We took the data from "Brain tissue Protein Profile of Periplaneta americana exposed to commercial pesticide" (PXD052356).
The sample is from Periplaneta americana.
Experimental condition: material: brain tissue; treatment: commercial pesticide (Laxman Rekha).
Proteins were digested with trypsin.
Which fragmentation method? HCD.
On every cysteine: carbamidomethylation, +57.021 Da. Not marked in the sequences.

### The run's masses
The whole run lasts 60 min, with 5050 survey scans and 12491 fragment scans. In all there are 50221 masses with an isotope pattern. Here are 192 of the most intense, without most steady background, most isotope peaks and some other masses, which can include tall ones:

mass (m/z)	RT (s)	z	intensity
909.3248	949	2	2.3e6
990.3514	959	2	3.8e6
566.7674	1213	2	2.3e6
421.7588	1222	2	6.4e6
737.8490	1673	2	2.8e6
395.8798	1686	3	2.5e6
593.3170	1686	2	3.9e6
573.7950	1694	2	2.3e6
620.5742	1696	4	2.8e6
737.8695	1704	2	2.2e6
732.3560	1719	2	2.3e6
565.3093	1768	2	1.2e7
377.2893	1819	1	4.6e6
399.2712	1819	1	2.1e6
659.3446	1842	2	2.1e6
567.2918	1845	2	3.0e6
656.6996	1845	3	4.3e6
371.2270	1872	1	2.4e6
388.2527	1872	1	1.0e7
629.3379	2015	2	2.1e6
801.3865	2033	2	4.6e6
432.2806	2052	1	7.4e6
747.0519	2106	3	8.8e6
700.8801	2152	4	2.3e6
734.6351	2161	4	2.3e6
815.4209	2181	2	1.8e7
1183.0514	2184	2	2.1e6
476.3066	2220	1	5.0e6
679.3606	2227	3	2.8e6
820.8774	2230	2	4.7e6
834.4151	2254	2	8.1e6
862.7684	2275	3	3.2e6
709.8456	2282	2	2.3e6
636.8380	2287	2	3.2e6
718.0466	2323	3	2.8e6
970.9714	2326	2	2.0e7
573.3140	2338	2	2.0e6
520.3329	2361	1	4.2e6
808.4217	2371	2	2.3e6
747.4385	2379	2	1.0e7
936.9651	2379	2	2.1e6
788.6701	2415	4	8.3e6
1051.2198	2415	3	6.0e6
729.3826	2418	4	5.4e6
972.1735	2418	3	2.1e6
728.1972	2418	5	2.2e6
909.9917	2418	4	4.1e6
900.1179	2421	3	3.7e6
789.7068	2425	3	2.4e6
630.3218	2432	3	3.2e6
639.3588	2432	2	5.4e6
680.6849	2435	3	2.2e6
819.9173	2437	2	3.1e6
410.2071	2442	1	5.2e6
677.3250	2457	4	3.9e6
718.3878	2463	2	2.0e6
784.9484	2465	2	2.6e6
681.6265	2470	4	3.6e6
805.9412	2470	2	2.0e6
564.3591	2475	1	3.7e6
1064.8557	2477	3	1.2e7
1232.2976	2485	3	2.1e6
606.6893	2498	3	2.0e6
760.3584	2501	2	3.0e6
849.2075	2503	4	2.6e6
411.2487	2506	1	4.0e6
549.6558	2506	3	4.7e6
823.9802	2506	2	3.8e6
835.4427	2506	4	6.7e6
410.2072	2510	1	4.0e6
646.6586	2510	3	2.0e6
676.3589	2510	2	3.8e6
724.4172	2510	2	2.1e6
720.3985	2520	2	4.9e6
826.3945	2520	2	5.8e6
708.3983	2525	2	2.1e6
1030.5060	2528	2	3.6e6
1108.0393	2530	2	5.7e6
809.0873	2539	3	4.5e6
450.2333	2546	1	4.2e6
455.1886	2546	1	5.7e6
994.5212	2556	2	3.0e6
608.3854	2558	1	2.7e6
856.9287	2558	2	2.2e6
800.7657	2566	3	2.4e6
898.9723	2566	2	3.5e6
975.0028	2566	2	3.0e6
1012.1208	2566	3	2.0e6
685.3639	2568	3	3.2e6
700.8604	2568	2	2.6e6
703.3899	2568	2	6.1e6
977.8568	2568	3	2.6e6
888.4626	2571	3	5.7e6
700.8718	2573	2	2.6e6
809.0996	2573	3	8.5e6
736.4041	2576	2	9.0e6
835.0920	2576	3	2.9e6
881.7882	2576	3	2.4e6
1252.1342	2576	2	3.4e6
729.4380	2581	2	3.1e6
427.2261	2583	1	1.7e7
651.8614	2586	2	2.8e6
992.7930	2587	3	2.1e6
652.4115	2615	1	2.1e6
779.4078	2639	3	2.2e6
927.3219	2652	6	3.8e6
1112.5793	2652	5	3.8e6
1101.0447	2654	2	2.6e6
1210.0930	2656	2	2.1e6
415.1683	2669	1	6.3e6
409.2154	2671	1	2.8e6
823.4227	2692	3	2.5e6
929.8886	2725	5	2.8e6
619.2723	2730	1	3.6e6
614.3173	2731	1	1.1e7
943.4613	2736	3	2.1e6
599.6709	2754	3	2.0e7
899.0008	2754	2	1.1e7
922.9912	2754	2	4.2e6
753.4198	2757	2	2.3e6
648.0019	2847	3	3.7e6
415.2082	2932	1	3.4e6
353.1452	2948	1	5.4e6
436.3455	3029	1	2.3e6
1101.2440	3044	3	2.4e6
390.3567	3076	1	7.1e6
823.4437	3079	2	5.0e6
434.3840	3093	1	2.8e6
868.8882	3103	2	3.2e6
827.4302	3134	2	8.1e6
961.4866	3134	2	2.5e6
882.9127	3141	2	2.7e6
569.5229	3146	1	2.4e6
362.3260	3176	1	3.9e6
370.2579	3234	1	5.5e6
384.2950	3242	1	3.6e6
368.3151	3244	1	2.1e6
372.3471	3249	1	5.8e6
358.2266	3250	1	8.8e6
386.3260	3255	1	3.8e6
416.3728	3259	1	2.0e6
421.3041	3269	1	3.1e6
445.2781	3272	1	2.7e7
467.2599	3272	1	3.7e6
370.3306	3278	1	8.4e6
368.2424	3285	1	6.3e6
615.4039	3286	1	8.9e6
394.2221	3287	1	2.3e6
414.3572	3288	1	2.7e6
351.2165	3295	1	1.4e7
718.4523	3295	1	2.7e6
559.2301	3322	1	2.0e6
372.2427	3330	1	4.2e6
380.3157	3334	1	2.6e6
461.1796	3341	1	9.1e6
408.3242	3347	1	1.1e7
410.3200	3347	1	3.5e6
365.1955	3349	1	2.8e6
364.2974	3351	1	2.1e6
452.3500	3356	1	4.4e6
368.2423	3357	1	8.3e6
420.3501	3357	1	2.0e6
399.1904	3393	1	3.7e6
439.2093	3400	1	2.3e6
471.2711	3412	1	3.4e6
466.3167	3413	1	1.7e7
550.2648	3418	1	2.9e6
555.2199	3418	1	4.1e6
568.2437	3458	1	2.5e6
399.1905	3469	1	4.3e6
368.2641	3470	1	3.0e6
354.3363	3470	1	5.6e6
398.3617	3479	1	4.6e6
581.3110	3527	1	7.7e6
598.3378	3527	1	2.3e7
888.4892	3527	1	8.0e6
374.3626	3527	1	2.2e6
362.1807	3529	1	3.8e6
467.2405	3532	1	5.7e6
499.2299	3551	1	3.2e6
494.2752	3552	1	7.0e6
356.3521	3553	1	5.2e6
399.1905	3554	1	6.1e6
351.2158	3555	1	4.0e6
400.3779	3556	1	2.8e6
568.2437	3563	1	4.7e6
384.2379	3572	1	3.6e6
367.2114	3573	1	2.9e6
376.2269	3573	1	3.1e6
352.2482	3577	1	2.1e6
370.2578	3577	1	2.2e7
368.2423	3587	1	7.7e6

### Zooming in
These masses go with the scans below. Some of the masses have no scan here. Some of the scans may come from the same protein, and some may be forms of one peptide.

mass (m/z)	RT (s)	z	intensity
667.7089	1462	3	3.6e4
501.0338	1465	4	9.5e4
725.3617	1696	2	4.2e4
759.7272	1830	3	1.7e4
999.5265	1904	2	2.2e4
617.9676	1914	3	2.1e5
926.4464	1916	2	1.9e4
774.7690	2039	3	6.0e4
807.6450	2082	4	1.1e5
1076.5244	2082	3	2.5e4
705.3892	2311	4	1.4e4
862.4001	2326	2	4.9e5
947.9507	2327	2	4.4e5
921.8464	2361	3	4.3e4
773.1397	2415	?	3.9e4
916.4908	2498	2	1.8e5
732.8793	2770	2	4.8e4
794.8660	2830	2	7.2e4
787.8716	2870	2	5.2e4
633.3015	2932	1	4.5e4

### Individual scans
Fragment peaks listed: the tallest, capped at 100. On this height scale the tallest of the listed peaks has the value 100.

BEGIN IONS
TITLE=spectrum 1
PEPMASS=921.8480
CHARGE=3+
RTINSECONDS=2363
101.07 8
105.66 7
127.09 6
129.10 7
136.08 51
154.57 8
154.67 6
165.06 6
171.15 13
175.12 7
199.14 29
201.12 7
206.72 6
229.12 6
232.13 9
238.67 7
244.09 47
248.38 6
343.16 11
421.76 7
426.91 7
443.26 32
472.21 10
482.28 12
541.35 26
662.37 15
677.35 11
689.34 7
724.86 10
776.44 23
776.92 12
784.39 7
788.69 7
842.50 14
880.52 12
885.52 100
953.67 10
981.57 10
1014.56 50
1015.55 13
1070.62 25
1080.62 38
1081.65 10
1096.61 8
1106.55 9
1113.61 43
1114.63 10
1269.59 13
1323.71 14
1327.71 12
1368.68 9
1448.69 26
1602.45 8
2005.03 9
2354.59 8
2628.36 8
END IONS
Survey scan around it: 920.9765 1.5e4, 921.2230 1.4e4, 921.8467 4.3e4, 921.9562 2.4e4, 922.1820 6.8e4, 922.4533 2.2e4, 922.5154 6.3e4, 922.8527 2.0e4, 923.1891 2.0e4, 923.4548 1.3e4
Annotation: [(101.07, "imm Q"), (171.15, "a2"), (175.12, "y1"), (199.14, "b2"), (201.12, "int(TV)"), (229.12, "int(DI)"), (244.09, "int(QD)"), (343.16, "int(VQD)"), (443.26, "y7++"), (472.21, "int(QDID)"), (482.28, "b9-H2O++"), (541.35, "b5"), (662.37, "b12++"), (776.44, "b14++"), (880.52, "b8"), (885.52, "y7"), (981.57, "b9"), (1014.56, "y8"), (1080.62, "b10"), (1096.61, "y9-NH3"), (1113.61, "y9"), (1323.71, "b12"), (1327.71, "y11")]
Putative IDs:
#1 VVVSRPIETVQDIDVVEPVTK(carb)LER - 0.85
#2 something unlisted - 0.15
Source protein: Uncharacterized protein (ANN_24565, A0ABQ8S3M0)

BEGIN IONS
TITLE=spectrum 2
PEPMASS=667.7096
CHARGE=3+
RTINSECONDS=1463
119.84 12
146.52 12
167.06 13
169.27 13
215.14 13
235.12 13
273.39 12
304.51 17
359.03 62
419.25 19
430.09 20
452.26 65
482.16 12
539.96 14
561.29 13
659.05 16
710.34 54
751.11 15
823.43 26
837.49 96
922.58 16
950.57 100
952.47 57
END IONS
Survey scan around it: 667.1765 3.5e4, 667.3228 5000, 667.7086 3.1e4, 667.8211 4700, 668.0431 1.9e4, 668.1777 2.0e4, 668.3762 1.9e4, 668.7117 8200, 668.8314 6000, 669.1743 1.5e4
Annotation: [(235.12, "int(PH)"), (419.25, "b9++"), (452.26, "y4"), (710.34, "y6"), (823.43, "y7"), (837.49, "b9"), (922.58, "a10"), (950.57, "b10"), (952.47, "y8")]
Putative IDs:
#1 VVVRPAGSALVELEEPHAK - 0.90
Source protein: Uncharacterized protein (ANN_24565, A0ABQ8S3M0)

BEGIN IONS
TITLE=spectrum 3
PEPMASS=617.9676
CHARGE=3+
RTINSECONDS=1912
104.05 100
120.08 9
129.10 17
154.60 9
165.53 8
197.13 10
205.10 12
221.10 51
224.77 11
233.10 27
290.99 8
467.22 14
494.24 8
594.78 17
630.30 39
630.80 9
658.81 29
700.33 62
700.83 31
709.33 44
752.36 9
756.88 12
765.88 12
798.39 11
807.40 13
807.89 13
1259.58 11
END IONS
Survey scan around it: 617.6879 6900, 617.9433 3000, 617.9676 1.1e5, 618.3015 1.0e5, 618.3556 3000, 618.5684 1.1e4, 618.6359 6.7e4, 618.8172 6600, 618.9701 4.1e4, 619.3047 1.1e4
Annotation: [(104.05, "imm M"), (120.08, "imm F"), (205.10, "int(TM-CO)"), (221.10, "y2"), (233.10, "int(TM)"), (594.78, "b12++"), (630.30, "b13++"), (658.81, "b14++"), (700.33, "b15-H2O++"), (700.83, "b15-NH3++"), (709.33, "b15++"), (752.36, "y16++"), (756.88, "b16-H2O++"), (765.88, "b16++"), (807.40, "b17-H2O++"), (807.89, "b17-NH3++"), (1259.58, "b13")]
Putative IDs:
#1 KYGPHGVGFGMGAGTLTMA - 0.90
Source protein: Muscle LIM protein Mlp84B (MLP84B, A0ABQ8TZW4)

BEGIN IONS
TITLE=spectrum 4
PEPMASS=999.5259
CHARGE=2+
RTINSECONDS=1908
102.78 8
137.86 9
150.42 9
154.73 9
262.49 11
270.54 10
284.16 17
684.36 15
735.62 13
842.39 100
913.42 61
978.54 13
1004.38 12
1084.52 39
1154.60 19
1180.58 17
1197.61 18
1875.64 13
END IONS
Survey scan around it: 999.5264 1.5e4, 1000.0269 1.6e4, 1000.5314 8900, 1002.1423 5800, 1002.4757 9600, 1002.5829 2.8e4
Annotation: [(684.36, "y13++"), (842.39, "y8"), (913.42, "y9"), (1084.52, "y10"), (1180.58, "y11-NH3"), (1197.61, "y11")]
Putative IDs:
#1 TTVIDTAVIK(carb)APAGQGCPR - 0.40
#2 something unlisted - 0.60
Source protein: Muscle LIM protein Mlp84B (MLP84B, A0ABQ8TZW4), if the peptide is right

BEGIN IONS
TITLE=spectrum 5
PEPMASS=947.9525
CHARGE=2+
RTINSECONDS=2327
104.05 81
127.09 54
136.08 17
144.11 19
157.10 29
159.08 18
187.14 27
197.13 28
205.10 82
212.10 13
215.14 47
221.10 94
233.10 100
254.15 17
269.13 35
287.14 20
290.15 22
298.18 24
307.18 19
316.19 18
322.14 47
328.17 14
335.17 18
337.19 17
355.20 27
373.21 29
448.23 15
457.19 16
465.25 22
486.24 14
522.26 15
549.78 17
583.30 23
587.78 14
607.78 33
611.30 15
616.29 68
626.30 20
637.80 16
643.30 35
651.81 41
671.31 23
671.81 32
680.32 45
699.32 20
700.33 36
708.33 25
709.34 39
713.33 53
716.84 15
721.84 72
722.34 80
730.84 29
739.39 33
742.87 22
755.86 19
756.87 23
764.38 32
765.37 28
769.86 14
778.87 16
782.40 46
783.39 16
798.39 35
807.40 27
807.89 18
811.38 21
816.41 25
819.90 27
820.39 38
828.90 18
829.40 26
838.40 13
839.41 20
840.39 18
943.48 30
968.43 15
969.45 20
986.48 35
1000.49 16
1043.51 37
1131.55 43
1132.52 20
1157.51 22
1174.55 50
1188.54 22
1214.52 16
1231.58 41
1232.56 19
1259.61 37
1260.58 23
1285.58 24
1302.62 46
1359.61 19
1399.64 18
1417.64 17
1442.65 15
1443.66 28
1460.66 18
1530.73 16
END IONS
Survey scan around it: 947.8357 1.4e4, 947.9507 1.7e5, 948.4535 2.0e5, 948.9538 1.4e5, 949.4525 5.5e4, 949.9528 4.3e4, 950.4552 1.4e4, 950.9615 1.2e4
Compared with scan 3, the neutral mass is about 43.01 Da heavier. Recurring here: that scan's y2. Shifted by that mass, divided by the ion's charge: scan 3's b12++ to 616.29, b13 to 1302.62, b13++ to 651.81, b14++ to 680.32, b15++ to 730.84.
Annotation: [(104.05, "imm M"), (136.08, "imm Y"), (144.11, "a1"), (157.10, "int(GV)"), (159.08, "int(GT)"), (187.14, "int(TL-CO)"), (197.13, "int(TL-H2O)"), (205.10, "int(TM-CO)"), (215.14, "int(TL)"), (221.10, "y2"), (233.10, "int(TM)"), (287.14, "int(GAGT)"), (298.18, "int(TLT-H2O)"), (307.18, "a2"), (316.19, "int(TLT)"), (322.14, "y3"), (335.17, "b2"), (373.21, "int(GTLT)"), (448.23, "int(PHGVG)"), (522.26, "b10++"), (587.78, "b11++"), (607.78, "b12-NH3++"), (616.29, "b12++"), (626.30, "b5"), (643.30, "b13-NH3++"), (651.81, "b13++"), (671.31, "b14-H2O++"), (671.81, "b14-NH3++"), (680.32, "b14++"), (721.84, "b15-H2O++"), (722.34, "b15-NH3++"), (730.84, "b15++"), (764.38, "b7-H2O"), (765.37, "b7-NH3"), (778.87, "b16-NH3++"), (782.40, "b7"), (828.90, "b17-H2O++"), (829.40, "b17-NH3++"), (839.41, "b8"), (969.45, "b9-NH3"), (986.48, "b9"), (1043.51, "b10"), (1157.51, "b11-NH3"), (1174.55, "b11"), (1214.52, "b12-NH3"), (1231.58, "b12"), (1285.58, "b13-NH3"), (1302.62, "b13"), (1359.61, "b14"), (1442.65, "b15-H2O"), (1443.66, "b15-NH3"), (1460.66, "b15")]
Putative IDs:
#1 K(carb)YGPHGVGFGMGAGTLTMA - 0.70
#2 (carb)-KYGPHGVGFGMGAGTLTMA - 0.20
The doubt is over which residue is modified.
Source protein: Muscle LIM protein Mlp84B (MLP84B, A0ABQ8TZW4)

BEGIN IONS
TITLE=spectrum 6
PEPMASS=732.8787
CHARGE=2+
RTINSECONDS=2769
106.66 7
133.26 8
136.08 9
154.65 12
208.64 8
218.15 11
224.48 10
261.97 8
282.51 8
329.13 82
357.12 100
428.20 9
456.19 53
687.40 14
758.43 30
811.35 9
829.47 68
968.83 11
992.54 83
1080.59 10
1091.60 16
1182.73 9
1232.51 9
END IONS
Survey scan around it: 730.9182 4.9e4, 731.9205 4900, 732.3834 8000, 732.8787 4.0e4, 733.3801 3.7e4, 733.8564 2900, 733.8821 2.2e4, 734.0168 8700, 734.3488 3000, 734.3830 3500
Annotation: [(136.08, "imm Y"), (218.15, "y2"), (687.40, "y6"), (758.43, "y7"), (829.47, "y8"), (992.54, "y9"), (1091.60, "y10")]
Putative IDs:
#1 CGGVVYAAEQVLAK - 0.90
Source protein: Muscle LIM protein Mlp84B (MLP84B, A0ABQ8TZW4)

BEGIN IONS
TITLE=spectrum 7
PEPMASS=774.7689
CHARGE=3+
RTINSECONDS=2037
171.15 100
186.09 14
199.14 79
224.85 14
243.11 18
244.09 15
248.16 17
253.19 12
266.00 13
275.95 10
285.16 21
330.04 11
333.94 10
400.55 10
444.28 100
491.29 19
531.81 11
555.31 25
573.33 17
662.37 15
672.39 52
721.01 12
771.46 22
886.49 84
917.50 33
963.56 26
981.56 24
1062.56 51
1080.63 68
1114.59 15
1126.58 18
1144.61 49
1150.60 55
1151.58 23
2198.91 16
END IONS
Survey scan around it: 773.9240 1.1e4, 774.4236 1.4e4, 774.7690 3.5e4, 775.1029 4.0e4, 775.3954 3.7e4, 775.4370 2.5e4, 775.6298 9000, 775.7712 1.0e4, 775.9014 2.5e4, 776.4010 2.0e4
Relative to scan 1, this peptide measures about 441.24 Da lighter. The peaks in common include that scan's b2, b9, b10 and b12++. Moved by the same mass: scan 1's y7 to 444.28 (y4 here), y8 to 573.33 (y5 here), y9 to 672.39 (y6 here), y11 to 886.49 (y8 here).
Annotation: [(171.15, "a2"), (199.14, "b2"), (244.09, "int(QD)"), (248.16, "y2"), (444.28, "y4"), (491.29, "b9++"), (531.81, "b10-H2O++"), (555.31, "y5-H2O"), (573.33, "y5"), (662.37, "b12++"), (672.39, "y6"), (771.46, "y7"), (886.49, "y8"), (963.56, "b9-H2O"), (981.56, "b9"), (1062.56, "y19++"), (1080.63, "b10"), (1114.59, "y10")]
Putative IDs:
#1 VVVSRPIETVQDIDVVEPVTK - 0.99
Source protein: Uncharacterized protein (ANN_24565, A0ABQ8S3M0)

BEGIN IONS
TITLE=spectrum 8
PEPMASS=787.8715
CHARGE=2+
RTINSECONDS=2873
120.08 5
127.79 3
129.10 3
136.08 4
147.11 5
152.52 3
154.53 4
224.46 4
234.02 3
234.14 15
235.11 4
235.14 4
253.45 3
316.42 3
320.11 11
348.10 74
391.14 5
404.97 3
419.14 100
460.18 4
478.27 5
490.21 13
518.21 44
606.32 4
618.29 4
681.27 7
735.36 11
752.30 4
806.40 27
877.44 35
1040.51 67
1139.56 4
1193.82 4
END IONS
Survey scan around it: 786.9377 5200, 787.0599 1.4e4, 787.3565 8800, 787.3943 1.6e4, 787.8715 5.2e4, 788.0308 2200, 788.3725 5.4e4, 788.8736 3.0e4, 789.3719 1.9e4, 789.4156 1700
Annotation: [(120.08, "imm F"), (129.10, "y1-H2O"), (136.08, "imm Y"), (147.11, "y1"), (234.14, "y2"), (460.18, "int(AEQM)"), (478.27, "y4"), (606.32, "y5"), (735.36, "y6"), (806.40, "y7"), (877.44, "y8"), (1040.51, "y9"), (1139.56, "y10")]
Putative IDs:
#1 CGFAVYAAEQMISK - 0.99
Source protein: Muscle LIM protein Mlp84B (MLP84B, A0ABQ8TZW4)

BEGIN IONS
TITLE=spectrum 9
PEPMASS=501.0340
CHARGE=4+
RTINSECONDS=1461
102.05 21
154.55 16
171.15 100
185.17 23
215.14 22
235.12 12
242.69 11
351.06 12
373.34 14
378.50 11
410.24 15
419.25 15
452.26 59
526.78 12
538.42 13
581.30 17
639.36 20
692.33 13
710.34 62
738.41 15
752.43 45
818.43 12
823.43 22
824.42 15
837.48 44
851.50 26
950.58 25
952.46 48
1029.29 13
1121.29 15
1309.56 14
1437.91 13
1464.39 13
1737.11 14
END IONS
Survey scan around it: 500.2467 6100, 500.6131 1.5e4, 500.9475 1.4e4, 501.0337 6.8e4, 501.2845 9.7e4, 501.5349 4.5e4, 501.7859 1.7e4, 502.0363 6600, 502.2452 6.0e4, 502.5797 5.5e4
The same neutral mass as scan 2, at another charge and at about the same time. Recurring here: that scan's b9, b9++, b10, y4, y6, y7 and y8.
Annotation: [(102.05, "imm E"), (171.15, "a2"), (410.24, "b9-H2O++"), (419.25, "b9++"), (452.26, "y4"), (581.30, "y5"), (692.33, "y6-H2O"), (710.34, "y6"), (823.43, "y7"), (837.48, "b9"), (950.58, "b10"), (952.46, "y8")]
Putative IDs:
#1 VVVRPAGSALVELEEPHAK - 0.90
Source protein: Uncharacterized protein (ANN_24565, A0ABQ8S3M0)

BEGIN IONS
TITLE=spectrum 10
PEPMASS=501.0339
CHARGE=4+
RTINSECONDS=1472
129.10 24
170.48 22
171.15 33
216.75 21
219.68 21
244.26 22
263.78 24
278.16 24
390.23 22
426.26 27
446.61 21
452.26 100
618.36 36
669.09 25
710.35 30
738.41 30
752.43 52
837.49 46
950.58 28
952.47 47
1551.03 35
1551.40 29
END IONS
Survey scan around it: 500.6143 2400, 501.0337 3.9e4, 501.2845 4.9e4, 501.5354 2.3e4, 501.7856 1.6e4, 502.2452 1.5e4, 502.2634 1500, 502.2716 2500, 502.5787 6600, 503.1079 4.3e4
Same precursor as scan 9 and at about the same time. The peaks in common include scan 9's b9, b10, y4, y6 and y8.
Annotation: [(129.10, "y1-H2O"), (171.15, "a2"), (452.26, "y4"), (710.35, "y6"), (837.49, "b9"), (950.58, "b10"), (952.47, "y8")]
Putative IDs:
#1 VVVRPAGSALVELEEPHAK - 0.90
Source protein: Uncharacterized protein (ANN_24565, A0ABQ8S3M0)

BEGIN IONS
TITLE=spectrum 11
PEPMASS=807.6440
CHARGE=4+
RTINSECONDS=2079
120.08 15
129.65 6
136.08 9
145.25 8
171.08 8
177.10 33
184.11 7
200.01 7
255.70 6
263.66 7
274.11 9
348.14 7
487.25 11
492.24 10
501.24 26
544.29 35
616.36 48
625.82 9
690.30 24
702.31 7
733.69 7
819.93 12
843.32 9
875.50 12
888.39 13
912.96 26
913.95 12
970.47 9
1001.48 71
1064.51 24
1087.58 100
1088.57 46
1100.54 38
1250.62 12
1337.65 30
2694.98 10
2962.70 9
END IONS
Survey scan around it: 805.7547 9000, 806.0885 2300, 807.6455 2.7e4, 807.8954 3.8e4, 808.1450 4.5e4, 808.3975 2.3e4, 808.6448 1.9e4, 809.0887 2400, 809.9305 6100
Annotation: [(120.08, "imm F"), (136.08, "imm Y"), (177.10, "a2"), (274.11, "int(TN(deam)G)"), (487.25, "y9-NH3++"), (492.24, "b10-H2O++"), (501.24, "b10++"), (544.29, "y10++"), (616.36, "y6"), (625.82, "y11++"), (690.30, "b7"), (819.93, "y15++"), (875.50, "y8"), (888.39, "b9"), (912.96, "y17++"), (970.47, "y18++"), (1001.48, "b10"), (1064.51, "y20++"), (1087.58, "y10"), (1100.54, "b11"), (1337.65, "y12")]
Putative IDs:
#1 GFGYGHAPTLVSTN(deam)GESTISYPDMKPTTGLK - 0.90
Source protein: Muscle LIM protein Mlp84B (MLP84B, A0ABQ8TZW4)

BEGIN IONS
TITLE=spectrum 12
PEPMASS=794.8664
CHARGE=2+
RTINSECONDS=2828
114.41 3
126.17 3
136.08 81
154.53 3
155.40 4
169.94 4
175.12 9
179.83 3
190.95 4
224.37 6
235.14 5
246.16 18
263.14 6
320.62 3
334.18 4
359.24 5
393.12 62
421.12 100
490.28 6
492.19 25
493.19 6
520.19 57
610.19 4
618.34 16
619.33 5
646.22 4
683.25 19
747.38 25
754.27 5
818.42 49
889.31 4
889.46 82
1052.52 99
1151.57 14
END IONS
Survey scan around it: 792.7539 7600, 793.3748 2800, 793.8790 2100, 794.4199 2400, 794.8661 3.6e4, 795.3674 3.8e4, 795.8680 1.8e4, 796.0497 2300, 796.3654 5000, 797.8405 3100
Annotation: [(136.08, "imm Y"), (175.12, "y1"), (235.14, "int(YV-CO)"), (246.16, "y2"), (263.14, "int(YV)"), (359.24, "y3"), (490.28, "y4"), (618.34, "y5"), (747.38, "y6"), (818.42, "y7"), (889.46, "y8"), (1052.52, "y9"), (1151.57, "y10")]
Putative IDs:
#1 CGGYVYAAEQMLAR - 0.99
Source protein: Muscle LIM protein Mlp84B (MLP84B, A0ABQ8TZW4)

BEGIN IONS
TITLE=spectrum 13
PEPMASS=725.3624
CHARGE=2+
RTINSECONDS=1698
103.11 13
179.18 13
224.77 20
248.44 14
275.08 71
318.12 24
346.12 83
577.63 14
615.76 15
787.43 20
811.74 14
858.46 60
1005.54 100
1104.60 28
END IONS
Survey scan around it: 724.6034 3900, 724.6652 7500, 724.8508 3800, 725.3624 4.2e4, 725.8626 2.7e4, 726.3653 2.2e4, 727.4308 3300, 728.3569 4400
Annotation: [(275.08, "b3"), (318.12, "a4"), (346.12, "b4"), (787.43, "y7"), (858.46, "y8"), (1005.54, "y9"), (1104.60, "y10")]
Putative IDs:
#1 CGGAVFAAEQQLAK - 0.90
Source protein: Muscle LIM protein Mlp84B (MLP84B, A0ABQ8TZW4)

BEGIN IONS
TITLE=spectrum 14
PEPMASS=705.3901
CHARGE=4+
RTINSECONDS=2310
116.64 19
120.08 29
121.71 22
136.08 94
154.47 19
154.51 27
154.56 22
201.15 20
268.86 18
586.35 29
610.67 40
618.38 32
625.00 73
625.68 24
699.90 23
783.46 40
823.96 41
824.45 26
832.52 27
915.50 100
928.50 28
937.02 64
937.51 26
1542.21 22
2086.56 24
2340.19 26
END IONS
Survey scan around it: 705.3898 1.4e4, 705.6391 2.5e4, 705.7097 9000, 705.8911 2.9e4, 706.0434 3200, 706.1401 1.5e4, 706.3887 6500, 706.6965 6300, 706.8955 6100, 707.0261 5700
Annotation: [(120.08, "imm F"), (136.08, "imm Y"), (625.00, "y15+++"), (699.90, "y11++"), (783.46, "b7"), (823.96, "y13++"), (928.50, "b8-H2O"), (937.02, "y15++")]
Putative IDs:
#1 VKLEIAEYPEFTK(carb)RPEETIILTR - 0.30
#2 something unlisted - 0.70
Source protein: Obscurin (ANN_14809, A0ABQ8SYQ5), if the peptide is right

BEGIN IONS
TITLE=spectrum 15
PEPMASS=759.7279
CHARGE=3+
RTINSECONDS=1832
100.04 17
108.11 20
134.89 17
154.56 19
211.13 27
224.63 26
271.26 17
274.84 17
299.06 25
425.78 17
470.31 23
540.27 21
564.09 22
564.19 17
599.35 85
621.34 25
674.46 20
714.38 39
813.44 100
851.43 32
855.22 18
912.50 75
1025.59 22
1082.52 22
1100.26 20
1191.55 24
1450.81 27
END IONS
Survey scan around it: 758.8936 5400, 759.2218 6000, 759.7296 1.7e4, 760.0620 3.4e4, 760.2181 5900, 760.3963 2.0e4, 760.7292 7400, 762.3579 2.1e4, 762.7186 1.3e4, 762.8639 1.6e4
Annotation: [(470.31, "y4"), (599.35, "y5"), (621.34, "b5"), (714.38, "y6"), (813.44, "y7"), (851.43, "b7"), (912.50, "y8"), (1025.59, "y9")]
Putative IDs:
#1 HLQEITESGQEIVVDEPVVR - 0.90
Source protein: Obscurin (ANN_14809, A0ABQ8SYQ5)

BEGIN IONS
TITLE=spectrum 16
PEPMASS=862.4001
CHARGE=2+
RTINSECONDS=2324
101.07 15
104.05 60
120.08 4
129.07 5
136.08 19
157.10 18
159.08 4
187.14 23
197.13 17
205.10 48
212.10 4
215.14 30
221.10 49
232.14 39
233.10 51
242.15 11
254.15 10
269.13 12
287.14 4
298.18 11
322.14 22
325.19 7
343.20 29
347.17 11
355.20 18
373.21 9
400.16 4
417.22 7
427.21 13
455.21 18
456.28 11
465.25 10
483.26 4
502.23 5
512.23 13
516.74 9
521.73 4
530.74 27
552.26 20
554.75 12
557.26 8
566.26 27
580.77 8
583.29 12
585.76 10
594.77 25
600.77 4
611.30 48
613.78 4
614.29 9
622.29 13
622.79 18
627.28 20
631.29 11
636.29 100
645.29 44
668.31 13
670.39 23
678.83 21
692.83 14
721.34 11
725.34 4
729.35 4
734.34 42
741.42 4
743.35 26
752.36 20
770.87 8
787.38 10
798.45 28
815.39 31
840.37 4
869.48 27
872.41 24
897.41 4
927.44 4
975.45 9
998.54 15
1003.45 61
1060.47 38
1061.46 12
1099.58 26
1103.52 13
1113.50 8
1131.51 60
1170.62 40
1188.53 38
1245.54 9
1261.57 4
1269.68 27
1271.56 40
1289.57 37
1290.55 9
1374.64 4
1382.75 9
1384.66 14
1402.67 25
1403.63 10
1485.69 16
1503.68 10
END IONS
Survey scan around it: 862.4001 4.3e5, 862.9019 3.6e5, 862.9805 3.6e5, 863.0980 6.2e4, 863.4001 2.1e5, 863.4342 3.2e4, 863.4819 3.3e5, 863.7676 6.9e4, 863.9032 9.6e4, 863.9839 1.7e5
Compared with scan 3, the neutral mass is about 128.10 Da lighter. Moved by the same mass, divided by the ion's charge: scan 3's b12++ to 530.74 (b11++ here), b13 to 1131.51 (b12 here), b13++ to 566.26 (b12++ here), b14++ to 594.77 (b13++ here), b15++ to 645.29 (b14++ here).
Annotation: [(101.07, "int(GA-CO)"), (104.05, "imm M"), (120.08, "imm F"), (129.07, "int(GA)"), (136.08, "imm Y"), (157.10, "int(GV)"), (159.08, "int(GT)"), (187.14, "int(TL-CO)"), (197.13, "int(TL-H2O)"), (205.10, "int(TM-CO)"), (215.14, "int(TL)"), (221.10, "b2"), (233.10, "int(TM)"), (287.14, "int(GAGT)"), (322.14, "y3"), (343.20, "int(AGTL)"), (373.21, "int(GTLT)"), (417.22, "y4-H2O"), (427.21, "a4"), (455.21, "b4"), (502.23, "b10++"), (512.23, "b5"), (521.73, "b11-H2O++"), (530.74, "b11++"), (557.26, "b12-H2O++"), (566.26, "b12++"), (585.76, "b13-H2O++"), (594.77, "b13++"), (611.30, "b6"), (636.29, "b14-H2O++"), (645.29, "b14++"), (668.31, "b7"), (692.83, "b15-H2O++"), (743.35, "b16-H2O++"), (752.36, "b16++"), (815.39, "b8"), (872.41, "b9"), (975.45, "a10"), (1003.45, "b10"), (1060.47, "b11"), (1131.51, "b12"), (1188.53, "b13"), (1261.57, "a14"), (1271.56, "b14-H2O"), (1289.57, "b14"), (1384.66, "b15-H2O"), (1402.67, "b15"), (1485.69, "b16-H2O")]
Putative IDs:
#1 YGPHGVGFGMGAGTLTMA - 0.99
Source protein: Muscle LIM protein Mlp84B (MLP84B, A0ABQ8TZW4)

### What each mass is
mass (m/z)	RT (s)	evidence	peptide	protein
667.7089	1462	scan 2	VVVRPAGSALVELEEPHAK	Uncharacterized protein (A0ABQ8S3M0)
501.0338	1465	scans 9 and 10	VVVRPAGSALVELEEPHAK	Uncharacterized protein (A0ABQ8S3M0)
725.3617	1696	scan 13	CGGAVFAAEQQLAK	MLP84B
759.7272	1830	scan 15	HLQEITESGQEIVVDEPVVR	Obscurin (A0ABQ8SYQ5)
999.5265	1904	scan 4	TTVIDTAVIK(carb)APAGQGCPR (only a guess)	MLP84B, if the peptide is right
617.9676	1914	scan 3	KYGPHGVGFGMGAGTLTMA	MLP84B
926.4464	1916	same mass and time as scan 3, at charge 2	KYGPHGVGFGMGAGTLTMA	MLP84B
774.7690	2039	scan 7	VVVSRPIETVQDIDVVEPVTK	Uncharacterized protein (A0ABQ8S3M0)
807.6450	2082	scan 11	GFGYGHAPTLVSTN(deam)GESTISYPDMKPTTGLK	MLP84B
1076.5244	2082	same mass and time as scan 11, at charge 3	GFGYGHAPTLVSTN(deam)GESTISYPDMKPTTGLK	MLP84B
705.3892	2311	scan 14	VKLEIAEYPEFTK(carb)RPEETIILTR (only a guess)	Obscurin (A0ABQ8SYQ5), if the peptide is right
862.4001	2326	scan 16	YGPHGVGFGMGAGTLTMA	MLP84B
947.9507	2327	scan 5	K(carb)YGPHGVGFGMGAGTLTMA (site uncertain)	MLP84B
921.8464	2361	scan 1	VVVSRPIETVQDIDVVEPVTK(carb)LER	Uncharacterized protein (A0ABQ8S3M0)
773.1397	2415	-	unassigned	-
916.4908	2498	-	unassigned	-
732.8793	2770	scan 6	CGGVVYAAEQVLAK	MLP84B
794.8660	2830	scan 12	CGGYVYAAEQMLAR	MLP84B
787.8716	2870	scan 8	CGFAVYAAEQMISK	MLP84B
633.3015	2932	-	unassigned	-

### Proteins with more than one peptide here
- Scans 1, 2, 7, 9 and 10: 3 peptides of Uncharacterized protein (ANN_24565, A0ABQ8S3M0). These scans cover residues 415-433 and 699-722 of its 779 residues.
- Scans 3, 5, 6, 8, 11, 12, 13 and 16: 7 peptides of Muscle LIM protein Mlp84B (MLP84B, A0ABQ8TZW4). These scans cover residues 111-124, 212-225, 315-328, 373-403, 413-426 and 466-484 of its 484 residues. Scan 4 may belong here too.